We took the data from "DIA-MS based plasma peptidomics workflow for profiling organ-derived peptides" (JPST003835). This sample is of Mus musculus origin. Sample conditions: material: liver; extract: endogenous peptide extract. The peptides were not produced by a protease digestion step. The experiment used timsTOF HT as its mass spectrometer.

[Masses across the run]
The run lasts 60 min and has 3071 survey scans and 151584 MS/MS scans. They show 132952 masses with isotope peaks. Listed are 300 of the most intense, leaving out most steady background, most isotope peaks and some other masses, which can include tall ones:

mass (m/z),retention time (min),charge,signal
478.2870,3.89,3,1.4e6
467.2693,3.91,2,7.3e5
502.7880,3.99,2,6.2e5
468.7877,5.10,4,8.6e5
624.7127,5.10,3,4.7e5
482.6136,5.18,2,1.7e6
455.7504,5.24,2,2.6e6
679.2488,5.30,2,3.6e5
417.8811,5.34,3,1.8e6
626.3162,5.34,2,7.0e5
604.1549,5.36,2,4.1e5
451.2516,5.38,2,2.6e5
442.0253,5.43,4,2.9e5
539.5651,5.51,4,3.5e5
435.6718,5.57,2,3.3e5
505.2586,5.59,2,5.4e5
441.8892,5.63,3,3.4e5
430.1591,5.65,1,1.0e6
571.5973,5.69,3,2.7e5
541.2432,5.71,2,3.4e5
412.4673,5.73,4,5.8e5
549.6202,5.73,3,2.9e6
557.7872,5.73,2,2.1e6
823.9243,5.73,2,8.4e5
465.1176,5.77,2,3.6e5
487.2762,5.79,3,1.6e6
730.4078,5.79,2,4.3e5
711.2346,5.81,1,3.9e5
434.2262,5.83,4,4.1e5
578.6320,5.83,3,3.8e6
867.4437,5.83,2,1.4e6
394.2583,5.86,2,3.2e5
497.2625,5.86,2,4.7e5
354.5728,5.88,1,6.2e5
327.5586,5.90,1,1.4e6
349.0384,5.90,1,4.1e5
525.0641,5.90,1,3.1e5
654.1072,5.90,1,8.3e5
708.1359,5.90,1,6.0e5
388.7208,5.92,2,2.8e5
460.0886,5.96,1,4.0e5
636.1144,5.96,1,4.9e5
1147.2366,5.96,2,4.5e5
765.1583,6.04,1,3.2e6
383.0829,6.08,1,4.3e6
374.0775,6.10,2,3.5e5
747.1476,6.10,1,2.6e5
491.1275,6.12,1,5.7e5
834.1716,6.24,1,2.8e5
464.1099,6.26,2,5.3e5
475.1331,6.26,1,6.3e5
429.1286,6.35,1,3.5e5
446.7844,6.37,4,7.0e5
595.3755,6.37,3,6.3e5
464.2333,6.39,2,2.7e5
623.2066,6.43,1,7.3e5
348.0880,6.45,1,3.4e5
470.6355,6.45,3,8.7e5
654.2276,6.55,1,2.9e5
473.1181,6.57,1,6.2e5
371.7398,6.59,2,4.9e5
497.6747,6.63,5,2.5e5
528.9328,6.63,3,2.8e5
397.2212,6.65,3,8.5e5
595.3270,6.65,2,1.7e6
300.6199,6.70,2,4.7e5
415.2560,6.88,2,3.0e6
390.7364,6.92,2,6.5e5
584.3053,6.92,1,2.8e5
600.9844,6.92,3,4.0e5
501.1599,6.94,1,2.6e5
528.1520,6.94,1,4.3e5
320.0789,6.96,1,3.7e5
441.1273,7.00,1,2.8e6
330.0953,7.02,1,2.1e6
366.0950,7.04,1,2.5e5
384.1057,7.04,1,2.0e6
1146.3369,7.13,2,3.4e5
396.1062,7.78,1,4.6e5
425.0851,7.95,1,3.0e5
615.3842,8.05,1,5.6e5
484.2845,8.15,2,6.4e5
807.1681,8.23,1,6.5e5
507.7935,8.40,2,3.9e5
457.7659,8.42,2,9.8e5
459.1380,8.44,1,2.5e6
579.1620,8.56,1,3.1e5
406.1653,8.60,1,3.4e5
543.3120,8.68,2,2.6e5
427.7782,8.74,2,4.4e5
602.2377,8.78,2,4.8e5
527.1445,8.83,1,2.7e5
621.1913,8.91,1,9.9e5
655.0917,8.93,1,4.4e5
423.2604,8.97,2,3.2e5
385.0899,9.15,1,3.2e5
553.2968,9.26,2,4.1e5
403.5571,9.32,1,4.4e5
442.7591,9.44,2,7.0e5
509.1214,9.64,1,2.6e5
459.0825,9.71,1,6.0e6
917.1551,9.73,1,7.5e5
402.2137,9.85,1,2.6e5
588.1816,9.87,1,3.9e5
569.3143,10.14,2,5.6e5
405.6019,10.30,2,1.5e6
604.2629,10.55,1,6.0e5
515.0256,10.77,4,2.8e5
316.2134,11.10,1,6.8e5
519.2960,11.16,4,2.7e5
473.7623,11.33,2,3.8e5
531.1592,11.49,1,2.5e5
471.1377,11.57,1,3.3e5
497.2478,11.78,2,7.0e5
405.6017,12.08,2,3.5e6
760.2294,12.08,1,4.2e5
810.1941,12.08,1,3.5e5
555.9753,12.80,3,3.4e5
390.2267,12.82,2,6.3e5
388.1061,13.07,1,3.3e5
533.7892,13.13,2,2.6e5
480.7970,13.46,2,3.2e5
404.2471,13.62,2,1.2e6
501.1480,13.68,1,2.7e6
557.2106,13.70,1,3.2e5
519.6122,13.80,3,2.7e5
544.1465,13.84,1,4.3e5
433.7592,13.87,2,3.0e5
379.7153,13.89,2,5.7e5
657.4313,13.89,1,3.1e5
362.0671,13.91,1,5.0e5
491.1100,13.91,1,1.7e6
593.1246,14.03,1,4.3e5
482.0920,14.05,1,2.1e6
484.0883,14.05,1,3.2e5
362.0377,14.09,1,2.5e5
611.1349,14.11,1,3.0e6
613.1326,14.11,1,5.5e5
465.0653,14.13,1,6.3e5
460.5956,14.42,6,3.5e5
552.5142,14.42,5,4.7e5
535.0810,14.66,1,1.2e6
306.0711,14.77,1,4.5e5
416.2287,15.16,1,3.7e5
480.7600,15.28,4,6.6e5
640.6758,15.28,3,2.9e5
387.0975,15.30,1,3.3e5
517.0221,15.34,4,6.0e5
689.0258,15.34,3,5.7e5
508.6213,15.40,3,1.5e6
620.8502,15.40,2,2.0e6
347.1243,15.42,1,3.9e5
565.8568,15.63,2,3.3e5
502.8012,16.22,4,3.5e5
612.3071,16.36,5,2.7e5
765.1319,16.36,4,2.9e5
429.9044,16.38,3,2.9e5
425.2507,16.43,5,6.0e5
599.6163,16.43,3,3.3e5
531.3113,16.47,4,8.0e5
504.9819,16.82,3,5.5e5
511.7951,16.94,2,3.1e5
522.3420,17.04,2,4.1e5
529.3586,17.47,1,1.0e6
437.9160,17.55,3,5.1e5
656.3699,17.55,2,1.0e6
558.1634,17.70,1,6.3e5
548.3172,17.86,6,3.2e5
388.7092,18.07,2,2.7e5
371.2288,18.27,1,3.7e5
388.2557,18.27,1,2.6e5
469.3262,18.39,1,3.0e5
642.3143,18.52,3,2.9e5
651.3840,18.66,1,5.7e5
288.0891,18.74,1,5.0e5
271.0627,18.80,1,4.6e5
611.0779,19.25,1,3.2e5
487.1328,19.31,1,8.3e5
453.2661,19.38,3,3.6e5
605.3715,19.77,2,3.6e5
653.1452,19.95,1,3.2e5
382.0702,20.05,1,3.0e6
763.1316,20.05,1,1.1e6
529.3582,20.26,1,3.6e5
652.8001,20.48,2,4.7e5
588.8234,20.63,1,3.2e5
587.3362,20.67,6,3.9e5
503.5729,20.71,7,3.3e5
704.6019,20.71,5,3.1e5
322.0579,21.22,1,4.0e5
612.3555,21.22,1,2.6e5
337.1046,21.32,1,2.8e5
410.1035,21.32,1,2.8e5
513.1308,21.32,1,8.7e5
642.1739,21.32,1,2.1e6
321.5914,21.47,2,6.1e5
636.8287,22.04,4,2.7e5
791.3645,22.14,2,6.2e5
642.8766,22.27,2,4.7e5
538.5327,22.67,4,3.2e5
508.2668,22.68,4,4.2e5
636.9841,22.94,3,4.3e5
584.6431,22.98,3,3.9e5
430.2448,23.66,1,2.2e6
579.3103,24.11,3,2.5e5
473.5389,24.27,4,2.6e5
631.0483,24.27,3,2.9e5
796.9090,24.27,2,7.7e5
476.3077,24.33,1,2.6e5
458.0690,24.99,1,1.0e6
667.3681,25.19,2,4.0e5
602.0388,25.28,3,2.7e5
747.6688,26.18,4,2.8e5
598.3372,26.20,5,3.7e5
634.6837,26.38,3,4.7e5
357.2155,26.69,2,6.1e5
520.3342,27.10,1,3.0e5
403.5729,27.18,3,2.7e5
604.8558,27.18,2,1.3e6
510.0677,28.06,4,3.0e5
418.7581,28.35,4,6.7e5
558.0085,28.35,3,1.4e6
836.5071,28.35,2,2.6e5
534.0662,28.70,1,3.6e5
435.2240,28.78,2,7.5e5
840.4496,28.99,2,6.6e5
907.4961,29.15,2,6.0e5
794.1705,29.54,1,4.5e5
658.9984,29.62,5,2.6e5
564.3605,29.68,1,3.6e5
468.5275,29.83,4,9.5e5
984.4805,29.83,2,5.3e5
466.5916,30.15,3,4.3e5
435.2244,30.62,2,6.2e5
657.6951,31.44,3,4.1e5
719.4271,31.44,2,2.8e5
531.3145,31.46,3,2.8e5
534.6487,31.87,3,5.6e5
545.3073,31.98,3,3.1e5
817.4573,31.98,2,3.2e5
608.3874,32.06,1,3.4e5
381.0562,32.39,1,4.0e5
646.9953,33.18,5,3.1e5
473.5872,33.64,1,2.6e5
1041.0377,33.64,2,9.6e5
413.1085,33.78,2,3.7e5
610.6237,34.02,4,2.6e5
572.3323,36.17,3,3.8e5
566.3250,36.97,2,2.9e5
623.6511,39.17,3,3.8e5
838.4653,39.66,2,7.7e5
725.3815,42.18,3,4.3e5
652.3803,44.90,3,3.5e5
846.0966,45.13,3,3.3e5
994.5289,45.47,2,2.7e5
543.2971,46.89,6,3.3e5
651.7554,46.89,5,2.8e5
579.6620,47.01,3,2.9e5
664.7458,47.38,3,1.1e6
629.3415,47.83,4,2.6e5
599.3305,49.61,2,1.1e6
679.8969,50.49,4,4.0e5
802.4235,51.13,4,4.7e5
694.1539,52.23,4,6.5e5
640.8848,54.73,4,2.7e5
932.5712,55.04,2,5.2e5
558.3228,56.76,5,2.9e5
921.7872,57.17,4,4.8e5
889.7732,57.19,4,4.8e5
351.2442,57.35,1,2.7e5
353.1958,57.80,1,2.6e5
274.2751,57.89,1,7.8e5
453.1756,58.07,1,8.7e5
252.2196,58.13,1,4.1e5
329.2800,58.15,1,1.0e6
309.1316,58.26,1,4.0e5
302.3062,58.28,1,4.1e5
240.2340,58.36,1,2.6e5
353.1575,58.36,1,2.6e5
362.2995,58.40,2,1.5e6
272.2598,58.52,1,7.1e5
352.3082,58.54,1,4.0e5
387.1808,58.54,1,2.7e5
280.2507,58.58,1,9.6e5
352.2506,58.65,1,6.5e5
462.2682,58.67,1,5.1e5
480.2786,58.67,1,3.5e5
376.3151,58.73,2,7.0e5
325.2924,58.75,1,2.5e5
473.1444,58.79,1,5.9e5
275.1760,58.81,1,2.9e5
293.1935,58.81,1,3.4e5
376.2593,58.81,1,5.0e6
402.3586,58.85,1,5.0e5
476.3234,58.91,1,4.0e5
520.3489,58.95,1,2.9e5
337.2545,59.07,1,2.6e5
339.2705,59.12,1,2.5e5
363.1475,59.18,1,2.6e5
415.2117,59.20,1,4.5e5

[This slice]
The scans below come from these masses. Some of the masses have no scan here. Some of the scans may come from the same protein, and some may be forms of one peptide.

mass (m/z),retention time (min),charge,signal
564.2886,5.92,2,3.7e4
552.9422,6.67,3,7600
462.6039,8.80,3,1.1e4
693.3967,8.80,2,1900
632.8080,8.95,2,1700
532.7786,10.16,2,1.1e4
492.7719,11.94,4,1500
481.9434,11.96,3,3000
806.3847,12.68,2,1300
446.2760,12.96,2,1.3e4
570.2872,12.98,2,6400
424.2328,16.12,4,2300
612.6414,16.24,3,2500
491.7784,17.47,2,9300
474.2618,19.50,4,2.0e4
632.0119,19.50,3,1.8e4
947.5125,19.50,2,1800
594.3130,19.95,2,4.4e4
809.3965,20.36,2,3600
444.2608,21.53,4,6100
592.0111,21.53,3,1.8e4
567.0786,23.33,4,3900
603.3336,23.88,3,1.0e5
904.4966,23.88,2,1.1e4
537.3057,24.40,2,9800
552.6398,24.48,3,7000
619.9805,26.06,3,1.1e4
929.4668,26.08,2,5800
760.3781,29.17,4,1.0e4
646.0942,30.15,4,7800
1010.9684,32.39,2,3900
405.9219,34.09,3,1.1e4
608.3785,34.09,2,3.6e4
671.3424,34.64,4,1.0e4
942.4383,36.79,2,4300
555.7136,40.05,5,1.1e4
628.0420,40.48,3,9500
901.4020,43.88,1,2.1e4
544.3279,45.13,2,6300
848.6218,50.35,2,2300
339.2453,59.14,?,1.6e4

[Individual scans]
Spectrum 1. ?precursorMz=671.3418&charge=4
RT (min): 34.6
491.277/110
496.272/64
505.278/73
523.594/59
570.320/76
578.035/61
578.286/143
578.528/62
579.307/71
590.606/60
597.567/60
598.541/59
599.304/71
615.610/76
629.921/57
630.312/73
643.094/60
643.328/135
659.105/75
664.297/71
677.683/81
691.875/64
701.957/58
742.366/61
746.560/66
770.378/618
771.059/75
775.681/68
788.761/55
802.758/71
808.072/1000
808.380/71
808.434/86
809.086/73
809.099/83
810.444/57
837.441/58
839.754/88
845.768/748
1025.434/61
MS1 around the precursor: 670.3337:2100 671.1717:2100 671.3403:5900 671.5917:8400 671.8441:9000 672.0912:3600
Best hit: QRAKVAMSHFEPSEYIRYDLLE [90%]
Identified fragments: b9-H2O 2+ = 496.272, b9 2+ = 505.278, b11 2+ = 643.328, b17 3+ = 677.683, b19 3+ = 770.378, b20 3+ = 808.072, b21 3+ = 845.768

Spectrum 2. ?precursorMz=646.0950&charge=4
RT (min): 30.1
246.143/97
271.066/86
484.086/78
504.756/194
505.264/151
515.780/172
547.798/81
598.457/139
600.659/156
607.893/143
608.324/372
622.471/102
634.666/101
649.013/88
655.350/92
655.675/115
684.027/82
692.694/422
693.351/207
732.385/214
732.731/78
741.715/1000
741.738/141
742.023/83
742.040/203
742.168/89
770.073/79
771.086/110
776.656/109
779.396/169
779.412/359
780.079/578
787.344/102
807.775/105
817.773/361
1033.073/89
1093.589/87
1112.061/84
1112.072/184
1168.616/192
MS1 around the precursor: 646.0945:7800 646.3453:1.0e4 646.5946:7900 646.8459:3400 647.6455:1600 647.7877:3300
Best hit: MALGHRPIPNQPPTAAHTANFLLN [60%]; something unlisted [40%]
Identified fragments: y2 = 246.143, b11 2+ = 608.324, b20 3+ = 692.694, b21 3+ = 741.715, b22 3+ = 779.412, b21 2+ = 1112.061, b22 2+ = 1168.616

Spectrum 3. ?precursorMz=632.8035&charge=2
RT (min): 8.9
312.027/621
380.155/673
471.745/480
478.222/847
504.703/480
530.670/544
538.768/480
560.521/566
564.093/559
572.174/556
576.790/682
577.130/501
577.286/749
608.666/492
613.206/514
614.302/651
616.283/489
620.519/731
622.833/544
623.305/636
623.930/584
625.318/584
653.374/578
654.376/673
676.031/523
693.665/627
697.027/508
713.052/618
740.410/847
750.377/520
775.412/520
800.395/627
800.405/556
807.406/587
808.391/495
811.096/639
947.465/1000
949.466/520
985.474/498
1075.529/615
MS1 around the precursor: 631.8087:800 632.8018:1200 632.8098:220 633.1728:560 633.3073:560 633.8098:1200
Best hit: GAASSAARGAFQGN [55%]; something unlisted [45%]
Identified fragments: b10 = 800.405, b11 = 947.465, b12 = 1075.529

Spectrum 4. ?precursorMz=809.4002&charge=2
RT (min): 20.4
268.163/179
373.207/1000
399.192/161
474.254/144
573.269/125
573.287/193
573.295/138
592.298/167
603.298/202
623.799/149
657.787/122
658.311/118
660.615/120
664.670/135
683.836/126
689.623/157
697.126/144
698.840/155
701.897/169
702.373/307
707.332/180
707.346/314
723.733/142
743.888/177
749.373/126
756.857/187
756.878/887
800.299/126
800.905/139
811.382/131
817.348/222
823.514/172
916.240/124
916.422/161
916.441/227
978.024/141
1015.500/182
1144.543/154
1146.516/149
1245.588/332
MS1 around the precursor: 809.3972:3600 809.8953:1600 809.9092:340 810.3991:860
Best hit: LKDSEEDVVETPAVS [99%]
Identified fragments: int. PAV = 268.163, y4 = 373.207, y5 = 474.254, b5 = 573.287, y6 = 603.298, b13-NH3 2+ = 698.840, y7 = 702.373, b13 2+ = 707.346, b14 2+ = 756.878, b7 = 817.348, b8 = 916.422, b9 = 1015.500, b10 = 1144.543, b11 = 1245.588

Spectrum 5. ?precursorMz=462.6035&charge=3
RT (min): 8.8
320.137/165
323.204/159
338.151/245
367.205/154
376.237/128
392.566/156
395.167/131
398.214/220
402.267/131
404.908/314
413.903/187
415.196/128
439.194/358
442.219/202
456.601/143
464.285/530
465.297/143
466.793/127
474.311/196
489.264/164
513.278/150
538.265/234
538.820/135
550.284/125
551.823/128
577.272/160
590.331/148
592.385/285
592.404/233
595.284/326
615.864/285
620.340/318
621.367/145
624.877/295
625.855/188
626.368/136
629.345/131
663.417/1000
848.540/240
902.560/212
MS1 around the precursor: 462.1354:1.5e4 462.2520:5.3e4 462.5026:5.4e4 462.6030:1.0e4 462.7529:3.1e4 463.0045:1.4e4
Best hit: HEATVGKAKGFLK [99%]
Identified fragments: b3-H2O = 320.137, b3 = 338.151, b4 = 439.194, precursor-H2O 3+ = 456.601, y4 = 464.285, y9 2+ = 474.311, b5 = 538.265, b6-H2O = 577.272, y5 = 592.385, b6 = 595.284, y12-H2O 2+ = 615.864, b12 2+ = 620.340, y12 2+ = 624.877, y6 = 663.417, y8 = 848.540

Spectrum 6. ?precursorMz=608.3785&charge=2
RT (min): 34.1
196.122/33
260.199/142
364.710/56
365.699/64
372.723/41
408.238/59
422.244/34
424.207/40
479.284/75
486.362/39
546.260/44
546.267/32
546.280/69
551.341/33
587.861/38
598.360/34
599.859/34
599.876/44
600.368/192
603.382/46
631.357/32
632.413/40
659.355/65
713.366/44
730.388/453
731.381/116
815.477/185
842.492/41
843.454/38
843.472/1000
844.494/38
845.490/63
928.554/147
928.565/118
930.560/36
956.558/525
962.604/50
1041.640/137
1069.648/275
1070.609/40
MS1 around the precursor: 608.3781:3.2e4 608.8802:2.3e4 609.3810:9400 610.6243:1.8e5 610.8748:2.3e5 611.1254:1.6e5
Best hit: PRYELALILK [99%]
Identified fragments: y2 = 260.199, b6 2+ = 365.699, b7 2+ = 422.244, y4 = 486.362, b4 = 546.267, y9-NH3 2+ = 551.341, precursor-NH3 2+ = 599.859, a5 = 631.357, b5 = 659.355, b6-NH3 = 713.366, b6 = 730.388, a7 = 815.477, b7 = 843.472, a8 = 928.565, b8 = 956.558, y8 = 962.604, b9 = 1069.648

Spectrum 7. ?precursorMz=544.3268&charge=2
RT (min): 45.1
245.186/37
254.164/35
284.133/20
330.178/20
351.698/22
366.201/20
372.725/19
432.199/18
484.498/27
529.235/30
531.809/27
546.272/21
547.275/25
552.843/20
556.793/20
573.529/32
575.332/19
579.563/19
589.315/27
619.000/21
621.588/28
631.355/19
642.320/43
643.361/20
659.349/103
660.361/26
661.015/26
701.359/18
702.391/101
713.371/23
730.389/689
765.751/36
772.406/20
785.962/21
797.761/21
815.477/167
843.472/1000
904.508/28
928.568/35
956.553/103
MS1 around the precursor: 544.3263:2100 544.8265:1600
Relative to scan 6, the neutral mass is about 128.10 Da lighter. Shared peaks include scan 6's b4, b5, b6, b7 and b8.
Best hit: PRYELALIL [99%]
Identified fragments: y2 = 245.186, b2 = 254.164, b5 2+ = 330.178, b4-NH3 = 529.235, b4 = 546.272, a5 = 631.355, b5-NH3 = 642.320, b5 = 659.349, a6 = 702.391, b6-NH3 = 713.371, b6 = 730.389, a7 = 815.477, b7 = 843.472, b8 = 956.553

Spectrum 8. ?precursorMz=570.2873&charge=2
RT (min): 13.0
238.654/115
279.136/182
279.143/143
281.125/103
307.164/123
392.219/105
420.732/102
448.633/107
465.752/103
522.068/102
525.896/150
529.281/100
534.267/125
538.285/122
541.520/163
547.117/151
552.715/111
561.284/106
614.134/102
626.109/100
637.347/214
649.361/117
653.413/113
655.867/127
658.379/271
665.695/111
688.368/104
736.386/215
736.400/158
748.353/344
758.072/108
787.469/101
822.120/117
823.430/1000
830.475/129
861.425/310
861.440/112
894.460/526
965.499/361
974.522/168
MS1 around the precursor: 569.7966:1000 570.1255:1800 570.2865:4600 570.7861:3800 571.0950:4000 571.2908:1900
Best hit: SSAASSKELLM(+15.99) [99%]
Identified fragments: y2 = 279.136, y3 = 392.219, precursor-CH4SO 2+ = 538.285, precursor-H2O 2+ = 561.284, y5 = 649.361, y6 = 736.386, b8 = 748.353, y7 = 823.430, b9 = 861.425, y8 = 894.460, y9 = 965.499, b10 = 974.522

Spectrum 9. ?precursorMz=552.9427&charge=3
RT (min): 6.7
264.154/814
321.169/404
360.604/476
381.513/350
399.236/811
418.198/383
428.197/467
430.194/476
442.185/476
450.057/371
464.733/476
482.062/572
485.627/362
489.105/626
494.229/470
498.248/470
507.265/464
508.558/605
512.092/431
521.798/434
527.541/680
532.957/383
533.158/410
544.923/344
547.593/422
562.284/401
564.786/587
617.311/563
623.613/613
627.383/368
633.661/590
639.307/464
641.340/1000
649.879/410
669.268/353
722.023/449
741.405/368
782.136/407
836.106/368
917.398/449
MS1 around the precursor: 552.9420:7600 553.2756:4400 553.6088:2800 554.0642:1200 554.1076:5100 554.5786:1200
Best hit: REIQNVGDQAQENR [90%]
Identified fragments: b4 2+ = 264.154, b5 2+ = 321.169, b3 = 399.236, y3 = 418.198, y5 = 617.311, b5 = 641.340, y8 = 917.398

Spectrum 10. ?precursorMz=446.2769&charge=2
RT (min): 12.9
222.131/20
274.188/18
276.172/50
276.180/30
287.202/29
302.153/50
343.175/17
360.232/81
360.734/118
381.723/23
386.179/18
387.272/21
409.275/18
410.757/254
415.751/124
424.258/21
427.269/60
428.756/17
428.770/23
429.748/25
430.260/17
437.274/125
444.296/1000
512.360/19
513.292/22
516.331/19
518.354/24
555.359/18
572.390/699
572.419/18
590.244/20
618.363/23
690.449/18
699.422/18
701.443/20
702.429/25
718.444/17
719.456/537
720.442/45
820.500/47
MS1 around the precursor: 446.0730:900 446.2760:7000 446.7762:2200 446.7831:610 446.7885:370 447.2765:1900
Best hit: ATFKGIVR [99%]
Identified fragments: y2 = 274.188, int. FK = 276.172, b3-H2O = 302.153, y6 2+ = 360.232, y3 = 387.272, y7 2+ = 410.757, y4-NH3 = 427.269, precursor-H2O 2+ = 437.274, y4 = 444.296, y5-NH3 = 555.359, y5 = 572.390, b6 = 618.363, b7-H2O = 699.422, y6-NH3 = 702.429, y6 = 719.456, y7 = 820.500

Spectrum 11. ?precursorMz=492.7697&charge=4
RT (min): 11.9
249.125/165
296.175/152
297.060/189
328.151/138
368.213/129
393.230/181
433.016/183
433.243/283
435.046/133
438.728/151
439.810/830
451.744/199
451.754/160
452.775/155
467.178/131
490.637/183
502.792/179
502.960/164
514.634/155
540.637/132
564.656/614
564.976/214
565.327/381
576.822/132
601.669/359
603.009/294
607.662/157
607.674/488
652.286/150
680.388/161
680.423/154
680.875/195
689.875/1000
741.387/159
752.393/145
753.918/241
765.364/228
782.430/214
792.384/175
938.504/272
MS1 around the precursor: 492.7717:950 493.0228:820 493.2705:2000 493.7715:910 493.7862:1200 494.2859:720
Best hit: FEGKKPETLGSNTRLYK [90%]
Identified fragments: a2 = 249.125, int. PET = 328.151, y15 3+ = 564.656, y10 2+ = 576.822, y16 3+ = 607.662, y12-H2O 2+ = 680.875, y12 2+ = 689.875, y13 2+ = 753.918, y8 = 938.504

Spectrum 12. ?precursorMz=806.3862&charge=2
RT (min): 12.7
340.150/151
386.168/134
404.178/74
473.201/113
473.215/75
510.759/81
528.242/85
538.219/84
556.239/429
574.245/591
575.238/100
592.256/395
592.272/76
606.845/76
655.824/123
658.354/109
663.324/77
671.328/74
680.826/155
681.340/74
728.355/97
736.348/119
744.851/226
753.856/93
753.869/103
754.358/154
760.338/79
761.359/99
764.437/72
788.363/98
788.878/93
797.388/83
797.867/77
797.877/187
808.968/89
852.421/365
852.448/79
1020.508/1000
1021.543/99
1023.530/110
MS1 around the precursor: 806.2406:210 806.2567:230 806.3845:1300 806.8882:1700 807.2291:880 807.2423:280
Best hit: ASGSTSTPAPSRTASFS [90%]
Identified fragments: y3 = 340.150, b5-H2O = 386.168, b5 = 404.178, b6-H2O = 473.201, y10 2+ = 510.759, b7-H2O = 574.245, b7 = 592.256, b15-H2O 2+ = 671.328, b16-H2O 2+ = 744.851, b16 2+ = 753.869, b9 = 760.338, precursor-H2O 2+ = 797.388, precursor-NH3 2+ = 797.867, y8 = 852.421, y10 = 1020.508

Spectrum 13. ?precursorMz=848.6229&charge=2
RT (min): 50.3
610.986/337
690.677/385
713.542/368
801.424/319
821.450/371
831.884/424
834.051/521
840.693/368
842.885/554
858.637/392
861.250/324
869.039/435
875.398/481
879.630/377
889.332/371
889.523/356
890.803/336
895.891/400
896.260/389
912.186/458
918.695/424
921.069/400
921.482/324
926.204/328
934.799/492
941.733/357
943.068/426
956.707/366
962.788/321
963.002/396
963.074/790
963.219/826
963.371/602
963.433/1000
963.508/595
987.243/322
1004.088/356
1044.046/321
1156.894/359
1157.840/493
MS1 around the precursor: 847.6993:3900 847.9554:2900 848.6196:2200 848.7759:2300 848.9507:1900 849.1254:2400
Best hit: not identified

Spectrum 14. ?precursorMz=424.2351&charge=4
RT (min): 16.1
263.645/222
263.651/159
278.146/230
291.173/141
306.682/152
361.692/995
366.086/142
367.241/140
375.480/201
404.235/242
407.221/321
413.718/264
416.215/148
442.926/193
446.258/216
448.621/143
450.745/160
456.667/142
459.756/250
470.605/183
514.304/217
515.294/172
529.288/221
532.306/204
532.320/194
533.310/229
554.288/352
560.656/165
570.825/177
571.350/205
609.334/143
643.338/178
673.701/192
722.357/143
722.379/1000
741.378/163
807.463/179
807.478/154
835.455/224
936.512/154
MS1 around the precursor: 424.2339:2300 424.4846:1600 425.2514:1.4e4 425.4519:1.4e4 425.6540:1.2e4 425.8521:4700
Best hit: (+42.01)-AHRFPALTPEQKKE [90%]
Identified fragments: b6 2+ = 361.692, b3 = 407.221, b8-H2O 2+ = 459.756, y4-H2O = 514.304, y4-NH3 = 515.294, y4 = 532.306, b4 = 554.288, y10 2+ = 570.825, y5-H2O = 643.338, b6 = 722.379, y6-NH3 = 741.378, a7 = 807.463, b7 = 835.455, b8 = 936.512

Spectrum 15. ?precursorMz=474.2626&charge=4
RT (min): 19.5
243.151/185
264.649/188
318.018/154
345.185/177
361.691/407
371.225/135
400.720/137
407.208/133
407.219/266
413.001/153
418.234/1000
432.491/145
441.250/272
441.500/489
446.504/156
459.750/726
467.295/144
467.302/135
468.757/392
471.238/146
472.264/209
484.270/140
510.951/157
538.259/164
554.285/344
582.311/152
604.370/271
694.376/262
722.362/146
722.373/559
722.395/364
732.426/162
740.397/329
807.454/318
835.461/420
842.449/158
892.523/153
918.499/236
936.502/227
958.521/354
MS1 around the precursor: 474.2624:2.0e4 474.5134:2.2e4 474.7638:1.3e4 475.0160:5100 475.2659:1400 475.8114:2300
Relative to scan 14, this peptide measures about 200.11 Da heavier. The peaks in common include scan 14's b3, b4, b6, b6 2+, b7 and b8. Moved by the same mass: scan 14's y4 to 732.426 (y6 here).
Best hit: (+42.01)-AHRFPALTPEQKKELS [99%]
Identified fragments: b6 2+ = 361.691, b3 = 407.219, b7 2+ = 418.234, b8-H2O 2+ = 459.750, b8 2+ = 468.757, b4 = 554.285, y5 = 604.370, a6 = 694.376, b6 = 722.373, y6 = 732.426, int. PEQKKE = 740.397, b7 = 835.461, b8-H2O = 918.499, b8 = 936.502, y8 = 958.521

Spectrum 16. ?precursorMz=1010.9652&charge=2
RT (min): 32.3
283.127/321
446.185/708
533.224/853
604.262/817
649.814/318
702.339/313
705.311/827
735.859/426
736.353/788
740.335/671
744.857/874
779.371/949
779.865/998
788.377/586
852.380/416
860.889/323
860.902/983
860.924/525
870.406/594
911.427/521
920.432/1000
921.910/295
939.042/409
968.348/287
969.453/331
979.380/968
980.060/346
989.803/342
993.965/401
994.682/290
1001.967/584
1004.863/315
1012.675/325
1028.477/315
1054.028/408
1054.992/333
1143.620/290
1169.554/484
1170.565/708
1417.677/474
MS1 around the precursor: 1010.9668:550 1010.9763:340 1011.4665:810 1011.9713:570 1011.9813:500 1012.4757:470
Best hit: HTGSSGAAATQSLFTASYTY [90%]
Identified fragments: y2 = 283.127, y4 = 533.224, y5 = 604.262, b14-H2O 2+ = 649.814, y6 = 705.311, b16-H2O 2+ = 735.859, b16-NH3 2+ = 736.353, b9 = 740.335, b16 2+ = 744.857, b17-H2O 2+ = 779.371, b17-NH3 2+ = 779.865, b17 2+ = 788.377, y7 = 852.380, b18-H2O 2+ = 860.902, b19-H2O 2+ = 911.427, b19 2+ = 920.432, b11 = 969.453, precursor-H2O 2+ = 1001.967, b13 = 1169.554, b15 = 1417.677

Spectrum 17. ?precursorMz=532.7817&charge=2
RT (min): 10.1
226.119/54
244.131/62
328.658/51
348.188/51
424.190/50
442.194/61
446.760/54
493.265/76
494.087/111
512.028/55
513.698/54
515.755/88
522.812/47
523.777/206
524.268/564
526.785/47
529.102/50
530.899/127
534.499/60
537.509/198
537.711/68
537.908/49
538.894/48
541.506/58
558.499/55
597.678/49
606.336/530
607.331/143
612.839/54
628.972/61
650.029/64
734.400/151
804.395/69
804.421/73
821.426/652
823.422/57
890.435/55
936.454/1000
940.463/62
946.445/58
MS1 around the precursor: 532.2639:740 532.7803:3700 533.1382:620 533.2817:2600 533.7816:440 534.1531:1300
Best hit: KDSQGNLFR [99%]
Identified fragments: b2-H2O = 226.119, b2 = 244.131, b4-NH3 = 442.194, precursor-H2O 2+ = 523.777, precursor-NH3 2+ = 524.268, y5 = 606.336, y6 = 734.400, y7-NH3 = 804.395, y7 = 821.426, b8 = 890.435, y8 = 936.454

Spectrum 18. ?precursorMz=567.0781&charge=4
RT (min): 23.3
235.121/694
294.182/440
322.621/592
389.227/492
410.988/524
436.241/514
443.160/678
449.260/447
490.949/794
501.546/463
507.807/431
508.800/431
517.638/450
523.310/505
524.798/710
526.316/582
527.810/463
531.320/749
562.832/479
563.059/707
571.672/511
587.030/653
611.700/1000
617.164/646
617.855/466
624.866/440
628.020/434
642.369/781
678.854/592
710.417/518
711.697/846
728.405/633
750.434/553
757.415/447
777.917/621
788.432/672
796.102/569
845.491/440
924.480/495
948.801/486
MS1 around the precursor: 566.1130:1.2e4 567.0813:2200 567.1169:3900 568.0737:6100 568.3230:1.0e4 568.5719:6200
Best hit: HPSLPPVVHTVHGKVLGKYVT [60%]; something unlisted [40%]
Identified fragments: b2 = 235.121, precursor-NH3 4+ = 562.832, y12-H2O 2+ = 642.369, b7 = 728.405

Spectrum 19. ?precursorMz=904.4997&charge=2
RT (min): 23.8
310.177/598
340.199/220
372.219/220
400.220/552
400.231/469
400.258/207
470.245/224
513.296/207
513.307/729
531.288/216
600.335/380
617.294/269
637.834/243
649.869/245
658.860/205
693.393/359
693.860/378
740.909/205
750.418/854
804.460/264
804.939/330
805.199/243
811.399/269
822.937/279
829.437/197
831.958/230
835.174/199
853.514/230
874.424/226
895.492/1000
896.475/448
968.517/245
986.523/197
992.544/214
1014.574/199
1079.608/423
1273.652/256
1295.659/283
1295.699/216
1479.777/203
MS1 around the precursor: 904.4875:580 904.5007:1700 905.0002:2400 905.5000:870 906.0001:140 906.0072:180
Best hit: (+42.01)-SAKAISEQTGKELLYK [90%]
Identified fragments: y2 = 310.177, b4 = 400.220, int. KAIS = 400.258, b5 = 513.307, b6 = 600.335, b14-H2O 2+ = 740.909, y14 2+ = 804.460, b15-NH3 2+ = 822.937, precursor-H2O 2+ = 895.492, y9 = 1079.608, y11 = 1295.699, y13 = 1479.777

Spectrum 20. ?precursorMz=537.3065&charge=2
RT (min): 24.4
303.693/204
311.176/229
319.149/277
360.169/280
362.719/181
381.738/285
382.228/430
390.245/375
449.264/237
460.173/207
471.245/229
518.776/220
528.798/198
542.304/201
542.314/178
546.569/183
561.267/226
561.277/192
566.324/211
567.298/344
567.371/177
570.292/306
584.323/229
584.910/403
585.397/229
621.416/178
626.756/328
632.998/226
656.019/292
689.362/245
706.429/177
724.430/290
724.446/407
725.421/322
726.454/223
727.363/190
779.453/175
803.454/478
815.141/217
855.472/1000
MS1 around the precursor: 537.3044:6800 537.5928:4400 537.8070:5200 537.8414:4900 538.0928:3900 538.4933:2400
Best hit: GTLLKPNMVT [90%]
Identified fragments: b7 2+ = 362.719, y8-H2O 2+ = 449.264, y5 = 561.267, y6 = 689.362, b7 = 724.430, b8 = 855.472

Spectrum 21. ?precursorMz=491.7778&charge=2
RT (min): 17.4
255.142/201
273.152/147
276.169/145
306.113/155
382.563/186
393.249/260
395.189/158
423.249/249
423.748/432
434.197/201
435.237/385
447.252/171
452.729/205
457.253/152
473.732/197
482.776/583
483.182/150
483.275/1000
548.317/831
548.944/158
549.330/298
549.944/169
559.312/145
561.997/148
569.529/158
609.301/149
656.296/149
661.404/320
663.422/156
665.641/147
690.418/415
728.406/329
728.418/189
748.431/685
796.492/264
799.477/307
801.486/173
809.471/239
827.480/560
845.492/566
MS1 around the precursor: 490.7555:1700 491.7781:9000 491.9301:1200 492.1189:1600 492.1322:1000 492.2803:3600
Best hit: HPSLPPVVH [99%]
Identified fragments: y2 = 255.142, int. PPVV = 393.249, y8 2+ = 423.249, b4 = 435.237, precursor-H2O 2+ = 482.776, y5 = 548.317, y6 = 661.404, b7 = 728.406, y7 = 748.431, b8-H2O = 809.471, b8 = 827.480, y8 = 845.492

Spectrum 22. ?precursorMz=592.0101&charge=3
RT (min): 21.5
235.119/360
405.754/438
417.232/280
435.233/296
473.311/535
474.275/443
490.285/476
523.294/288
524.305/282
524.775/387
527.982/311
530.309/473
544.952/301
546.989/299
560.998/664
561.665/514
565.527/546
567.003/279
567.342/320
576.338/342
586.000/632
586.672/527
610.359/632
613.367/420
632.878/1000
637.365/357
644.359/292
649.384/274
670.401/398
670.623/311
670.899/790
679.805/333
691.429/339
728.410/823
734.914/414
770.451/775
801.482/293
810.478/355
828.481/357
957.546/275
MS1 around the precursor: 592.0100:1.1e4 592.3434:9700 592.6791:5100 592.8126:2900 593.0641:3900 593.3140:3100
Best hit: HPSLPPVVHTVHGKVLG [90%]
Identified fragments: b2 = 235.119, b4-H2O = 417.232, b4 = 435.233, y5 = 473.311, y9 2+ = 474.275, int. PPVVH = 530.309, precursor-H2O 3+ = 586.000, y6 = 610.359, y12-NH3 2+ = 613.367, y13 2+ = 670.401, b7 = 728.410, b14-H2O 2+ = 734.914, y15 2+ = 770.451, y8 = 810.478

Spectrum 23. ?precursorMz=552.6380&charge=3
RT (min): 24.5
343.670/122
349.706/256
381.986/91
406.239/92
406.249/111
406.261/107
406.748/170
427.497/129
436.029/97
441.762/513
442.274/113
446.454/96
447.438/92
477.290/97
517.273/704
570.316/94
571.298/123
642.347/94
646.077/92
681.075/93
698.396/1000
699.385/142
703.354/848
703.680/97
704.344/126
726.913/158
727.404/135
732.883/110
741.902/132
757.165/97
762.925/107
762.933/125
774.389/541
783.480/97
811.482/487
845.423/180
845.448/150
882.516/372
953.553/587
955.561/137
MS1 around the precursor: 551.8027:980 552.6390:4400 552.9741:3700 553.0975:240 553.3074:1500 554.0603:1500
Best hit: RALQASALAAWGGKAAN [90%]
Identified fragments: y7-NH3 2+ = 343.670, b7 2+ = 349.706, b8 2+ = 406.239, b9 2+ = 441.762, y6 = 517.273, b11 2+ = 570.316, b7 = 698.396, y7 = 703.354, b15 2+ = 726.913, y8 = 774.389, a8 = 783.480, b8 = 811.482, y9 = 845.423, b9 = 882.516, b10 = 953.553

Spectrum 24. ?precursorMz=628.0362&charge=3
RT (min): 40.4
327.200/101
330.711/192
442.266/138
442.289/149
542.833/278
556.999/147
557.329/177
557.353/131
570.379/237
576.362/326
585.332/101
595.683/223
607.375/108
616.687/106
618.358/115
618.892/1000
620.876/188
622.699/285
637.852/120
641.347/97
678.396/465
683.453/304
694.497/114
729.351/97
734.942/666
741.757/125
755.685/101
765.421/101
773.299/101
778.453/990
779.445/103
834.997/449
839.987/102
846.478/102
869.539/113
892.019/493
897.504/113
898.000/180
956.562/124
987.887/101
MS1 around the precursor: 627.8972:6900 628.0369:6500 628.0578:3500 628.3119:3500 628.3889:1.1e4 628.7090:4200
Best hit: VNLSLDGVKSWLKPRLG [99%]
Identified fragments: b3 = 327.200, y9 2+ = 542.833, y15 3+ = 556.999, y15 3+ isotope = 557.329, y5 = 570.379, y11 2+ = 620.876, y12 2+ = 678.396, y6 = 683.453, y13 2+ = 734.942, y14 2+ = 778.453, y15 2+ = 834.997, y7 = 869.539, y16 2+ = 892.019, y8 = 956.562

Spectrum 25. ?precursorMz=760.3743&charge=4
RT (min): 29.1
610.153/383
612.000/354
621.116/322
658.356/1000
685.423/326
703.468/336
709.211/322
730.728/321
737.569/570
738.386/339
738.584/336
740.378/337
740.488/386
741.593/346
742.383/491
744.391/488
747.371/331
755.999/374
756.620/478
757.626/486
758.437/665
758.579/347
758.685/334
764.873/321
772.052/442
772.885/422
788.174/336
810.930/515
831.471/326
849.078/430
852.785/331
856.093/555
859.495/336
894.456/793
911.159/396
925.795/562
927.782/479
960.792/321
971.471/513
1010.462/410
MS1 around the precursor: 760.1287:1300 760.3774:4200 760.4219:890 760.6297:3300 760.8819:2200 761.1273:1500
Best hit: unassigned

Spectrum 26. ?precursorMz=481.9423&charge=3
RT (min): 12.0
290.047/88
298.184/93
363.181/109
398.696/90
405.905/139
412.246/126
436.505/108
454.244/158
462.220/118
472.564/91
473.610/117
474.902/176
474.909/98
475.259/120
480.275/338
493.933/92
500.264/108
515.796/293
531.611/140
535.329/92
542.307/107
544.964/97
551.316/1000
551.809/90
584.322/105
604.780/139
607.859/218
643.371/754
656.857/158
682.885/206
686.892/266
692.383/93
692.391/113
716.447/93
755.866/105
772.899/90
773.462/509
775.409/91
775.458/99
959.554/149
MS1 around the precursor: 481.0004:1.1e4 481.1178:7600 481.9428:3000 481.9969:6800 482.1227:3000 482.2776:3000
Best hit: ASALAAWGGKAANKK [99%]
Identified fragments: y9 2+ = 480.275, y10 2+ = 515.796, y11 2+ = 551.316, y12 2+ = 607.859, y13 2+ = 643.371, y14 2+ = 686.892, y7 = 716.447, y8 = 773.462, y9 = 959.554

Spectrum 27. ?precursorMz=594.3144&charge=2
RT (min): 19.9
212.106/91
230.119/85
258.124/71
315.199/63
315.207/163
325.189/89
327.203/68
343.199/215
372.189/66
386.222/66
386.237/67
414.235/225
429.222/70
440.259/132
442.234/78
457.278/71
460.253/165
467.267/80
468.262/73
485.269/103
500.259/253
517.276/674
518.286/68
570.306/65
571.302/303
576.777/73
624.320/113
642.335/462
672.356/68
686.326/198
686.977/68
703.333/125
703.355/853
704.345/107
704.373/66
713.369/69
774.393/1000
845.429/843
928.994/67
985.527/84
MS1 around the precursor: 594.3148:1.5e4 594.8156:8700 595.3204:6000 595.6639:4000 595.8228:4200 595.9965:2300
Against scan 26, the neutral mass is about 256.19 Da lighter. Shifted by that mass: that scan's y7 to 460.253 (y5 here), y8 to 517.276 (y6 here), y9 to 703.355 (y7 here).
Best hit: ASALAAWGGKAAN [90%]
Identified fragments: b3-H2O = 212.106, int. AW = 258.124, a4 = 315.207, b4-H2O = 325.189, int. ALAA = 327.203, b4 = 343.199, b5 = 414.235, a6 = 457.278, y5 = 460.253, b6-H2O = 467.267, b6 = 485.269, y6 = 517.276, y7-NH3 = 686.326, y7 = 703.355, y8 = 774.393, y9 = 845.429

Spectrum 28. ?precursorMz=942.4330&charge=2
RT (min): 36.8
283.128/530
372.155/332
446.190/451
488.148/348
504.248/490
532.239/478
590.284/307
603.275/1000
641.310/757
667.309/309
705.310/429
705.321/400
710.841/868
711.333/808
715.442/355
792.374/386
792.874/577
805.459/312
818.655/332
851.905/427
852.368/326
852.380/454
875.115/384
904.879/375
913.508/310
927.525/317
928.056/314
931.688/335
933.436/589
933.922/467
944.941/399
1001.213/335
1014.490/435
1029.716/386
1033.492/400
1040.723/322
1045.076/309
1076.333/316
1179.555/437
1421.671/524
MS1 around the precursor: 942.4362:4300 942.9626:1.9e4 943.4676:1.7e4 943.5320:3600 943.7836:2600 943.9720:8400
Relative to scan 16, the neutral mass is about 137.06 Da lighter. The peaks in common include that scan's y2, y6 and y7. Shifted by that mass: that scan's b9 to 603.275 (b8 here).
Best hit: TGSSGAAATQSLFTASYTY [90%]
Identified fragments: y2 = 283.128, b5-H2O = 372.155, y3 = 446.190, b7 = 532.239, b8 = 603.275, y6 = 705.310, y7 = 852.380, precursor-H2O 2+ = 933.436, precursor-NH3 2+ = 933.922, b12-H2O = 1014.490, b13 = 1179.555, b16-NH3 = 1421.671

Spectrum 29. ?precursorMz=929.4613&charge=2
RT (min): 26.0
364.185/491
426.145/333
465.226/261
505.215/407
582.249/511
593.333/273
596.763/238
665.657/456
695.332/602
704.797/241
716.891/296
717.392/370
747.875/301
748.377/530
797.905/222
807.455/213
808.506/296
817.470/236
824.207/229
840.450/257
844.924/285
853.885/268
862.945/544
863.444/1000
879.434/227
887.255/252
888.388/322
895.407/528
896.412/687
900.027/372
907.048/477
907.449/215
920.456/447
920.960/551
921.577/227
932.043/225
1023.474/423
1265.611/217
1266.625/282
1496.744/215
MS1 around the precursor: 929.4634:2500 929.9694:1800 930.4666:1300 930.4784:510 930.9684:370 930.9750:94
Best hit: TYVTKELQAEIRYED [99%]
Identified fragments: b3 = 364.185, y3 = 426.145, b4 = 465.226, y4 = 582.249, b5 = 593.333, y5 = 695.332, b12 2+ = 716.891, b12 2+ isotope = 717.392, y12 2+ = 747.875, y12 2+ isotope = 748.377, b14 2+ = 862.945, b14 2+ isotope = 863.444, y7 = 895.407, precursor-H2O 2+ = 920.456, precursor-NH3 2+ = 920.960, y8 = 1023.474, y10 = 1265.611, y10 isotope = 1266.625

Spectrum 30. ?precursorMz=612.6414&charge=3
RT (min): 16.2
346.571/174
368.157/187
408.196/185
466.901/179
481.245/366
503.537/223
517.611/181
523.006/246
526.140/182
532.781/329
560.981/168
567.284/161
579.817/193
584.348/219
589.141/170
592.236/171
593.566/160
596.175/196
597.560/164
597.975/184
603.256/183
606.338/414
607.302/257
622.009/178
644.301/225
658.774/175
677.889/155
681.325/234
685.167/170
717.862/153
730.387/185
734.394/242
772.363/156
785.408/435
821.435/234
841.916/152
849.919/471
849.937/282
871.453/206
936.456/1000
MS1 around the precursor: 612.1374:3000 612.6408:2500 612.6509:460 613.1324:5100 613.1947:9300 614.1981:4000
Relative to scan 17, the neutral mass is about 771.35 Da heavier. Shared peaks include that scan's y5, y6, y7 and y8.
Best hit: HETLYQKDSQGNLFR [99%]
Identified fragments: b3 = 368.157, b4 = 481.245, y9 2+ = 532.781, y5 = 606.338, b5 = 644.301, y6 = 734.394, b6 = 772.363, y13 2+ = 785.408, y7 = 821.435, y14 2+ = 849.919, y8 = 936.456

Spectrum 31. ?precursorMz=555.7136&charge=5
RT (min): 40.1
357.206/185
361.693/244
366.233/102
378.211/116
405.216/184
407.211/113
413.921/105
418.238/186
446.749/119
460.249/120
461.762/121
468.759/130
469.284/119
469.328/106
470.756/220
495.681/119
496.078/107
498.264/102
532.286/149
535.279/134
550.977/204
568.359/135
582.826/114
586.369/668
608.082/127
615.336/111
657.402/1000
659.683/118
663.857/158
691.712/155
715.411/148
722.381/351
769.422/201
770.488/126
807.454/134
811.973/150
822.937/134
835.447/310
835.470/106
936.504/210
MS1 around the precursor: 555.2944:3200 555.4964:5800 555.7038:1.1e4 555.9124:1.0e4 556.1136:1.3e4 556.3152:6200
Compared with scan 15, this peptide measures about 880.51 Da heavier. The peaks in common include scan 15's b3, b6, b6 2+, b7, b7 2+, b8 and b8 2+.
Best hit: (+42.01)-AHRFPALTPEQKKELSEIAQRIVA [90%]
Identified fragments: b6 2+ = 361.693, b3 = 407.211, b7 2+ = 418.238, b8-NH3 2+ = 460.249, b8 2+ = 468.759, y5 = 586.369, y6 = 657.402, b6 = 722.381, y7 = 770.488, b7 = 835.447, b8 = 936.504

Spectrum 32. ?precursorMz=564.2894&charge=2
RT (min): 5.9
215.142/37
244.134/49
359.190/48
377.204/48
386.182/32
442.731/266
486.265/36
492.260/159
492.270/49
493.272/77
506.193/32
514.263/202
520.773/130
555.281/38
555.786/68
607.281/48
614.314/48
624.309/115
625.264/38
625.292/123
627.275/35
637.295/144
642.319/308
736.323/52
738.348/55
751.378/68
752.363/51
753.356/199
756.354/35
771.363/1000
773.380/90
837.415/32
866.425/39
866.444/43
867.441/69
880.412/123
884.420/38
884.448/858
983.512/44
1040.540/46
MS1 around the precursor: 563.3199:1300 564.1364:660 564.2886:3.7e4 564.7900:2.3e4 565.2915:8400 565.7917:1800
Best hit: SGVIEQHETK [99%]
Identified fragments: b3 = 244.134, y3-H2O = 359.190, y3 = 377.204, y6 2+ = 386.182, y7 2+ = 442.731, b5 = 486.265, y8 2+ = 492.260, y4 = 514.263, y9 2+ = 520.773, precursor-H2O 2+ = 555.281, b6 = 614.314, y5-H2O = 624.309, y5-NH3 = 625.292, y5 = 642.319, b7 = 751.378, y6-H2O = 753.356, y6 = 771.363, y7-H2O = 866.444, b8 = 880.412, y7 = 884.448, y8 = 983.512, y9 = 1040.540

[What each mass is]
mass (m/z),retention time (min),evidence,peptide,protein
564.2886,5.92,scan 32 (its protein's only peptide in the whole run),SGVIEQHETK,Sugct (rests on one peptide)
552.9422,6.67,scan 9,REIQNVGDQAQENR,Pigr
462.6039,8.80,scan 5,HEATVGKAKGFLK,Acly
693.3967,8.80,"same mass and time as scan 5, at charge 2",HEATVGKAKGFLK,Acly
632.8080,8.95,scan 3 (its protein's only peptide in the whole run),GAASSAARGAFQGN (uncertain),"Scamp2, if the peptide is right (rests on one peptide)"
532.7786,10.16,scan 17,KDSQGNLFR,Aldob
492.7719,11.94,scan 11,FEGKKPETLGSNTRLYK,Ugt2b34
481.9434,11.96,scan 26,ASALAAWGGKAANKK,Aldob
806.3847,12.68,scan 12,ASGSTSTPAPSRTASFS,Acly
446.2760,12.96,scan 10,ATFKGIVR,Acly
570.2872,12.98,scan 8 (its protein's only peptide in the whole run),SSAASSKELLM(+15.99),Tsfm (rests on one peptide)
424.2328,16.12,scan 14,(+42.01)-AHRFPALTPEQKKE,Aldob
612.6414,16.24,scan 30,HETLYQKDSQGNLFR,Aldob
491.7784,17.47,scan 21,HPSLPPVVH,Ces1
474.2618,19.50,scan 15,(+42.01)-AHRFPALTPEQKKELS,Aldob
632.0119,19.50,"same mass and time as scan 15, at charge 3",(+42.01)-AHRFPALTPEQKKELS,Aldob
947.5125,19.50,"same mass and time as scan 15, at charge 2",(+42.01)-AHRFPALTPEQKKELS,Aldob
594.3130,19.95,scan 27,ASALAAWGGKAAN,Aldob
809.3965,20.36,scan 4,LKDSEEDVVETPAVS,Dbt
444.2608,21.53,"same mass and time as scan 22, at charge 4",HPSLPPVVHTVHGKVLG,Ces1
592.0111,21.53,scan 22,HPSLPPVVHTVHGKVLG,Ces1
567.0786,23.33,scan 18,HPSLPPVVHTVHGKVLGKYVT (uncertain),"Ces1, if the peptide is right"
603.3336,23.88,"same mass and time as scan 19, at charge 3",(+42.01)-SAKAISEQTGKELLYK,Acly
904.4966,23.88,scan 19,(+42.01)-SAKAISEQTGKELLYK,Acly
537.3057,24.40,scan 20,GTLLKPNMVT,Aldob (or a close relative)
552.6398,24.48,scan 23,RALQASALAAWGGKAAN,Aldob
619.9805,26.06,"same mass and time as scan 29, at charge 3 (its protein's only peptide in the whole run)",TYVTKELQAEIRYED,Protein C19orf12 homolog (Q8WUR0) (rests on one peptide)
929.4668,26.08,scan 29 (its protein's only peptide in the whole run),TYVTKELQAEIRYED,Protein C19orf12 homolog (Q8WUR0) (rests on one peptide)
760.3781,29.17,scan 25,unassigned,-
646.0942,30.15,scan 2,MALGHRPIPNQPPTAAHTANFLLN (uncertain),"Acly, if the peptide is right"
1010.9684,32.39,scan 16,HTGSSGAAATQSLFTASYTY,Aldob
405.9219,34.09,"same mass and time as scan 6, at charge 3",PRYELALILK,Mrps6
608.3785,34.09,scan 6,PRYELALILK,Mrps6
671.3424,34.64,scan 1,QRAKVAMSHFEPSEYIRYDLLE,Aco2
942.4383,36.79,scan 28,TGSSGAAATQSLFTASYTY,Aldob
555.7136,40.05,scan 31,(+42.01)-AHRFPALTPEQKKELSEIAQRIVA,Aldob
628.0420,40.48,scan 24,VNLSLDGVKSWLKPRLG,Acly
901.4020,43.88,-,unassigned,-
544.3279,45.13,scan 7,PRYELALIL,Mrps6
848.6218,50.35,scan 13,unassigned,-
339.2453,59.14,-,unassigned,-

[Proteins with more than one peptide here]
- Scans 5, 10, 12, 19 and 24: 5 peptides of ATP-citrate synthase (Acly, Q91V92). These scans cover residues 2-17, 74-103, 352-359 and 441-457 of its 1091 residues. Scan 2 may belong here too.
- Scans 6 and 7: 2 peptides of Small ribosomal subunit protein bS6m (Mrps6, P58064). These scans cover residues 2-11 of its 125 residues.
- Scans 14, 15, 16, 17, 20, 23, 26, 27, 28, 30 and 31: 11 peptides of Fructose-bisphosphate aldolase B (Aldob, Q91Y97). These scans cover residues 2-25, 81-95, 226-235, 304-322 and 345-364 of its 364 residues. 1 of the peptides could also come from a close relative.
- Scans 21 and 22: 2 peptides of Liver carboxylesterase 1 (Ces1, Q8VCC2). These scans cover residues 19-35 of its 565 residues. Scan 18 may belong here too.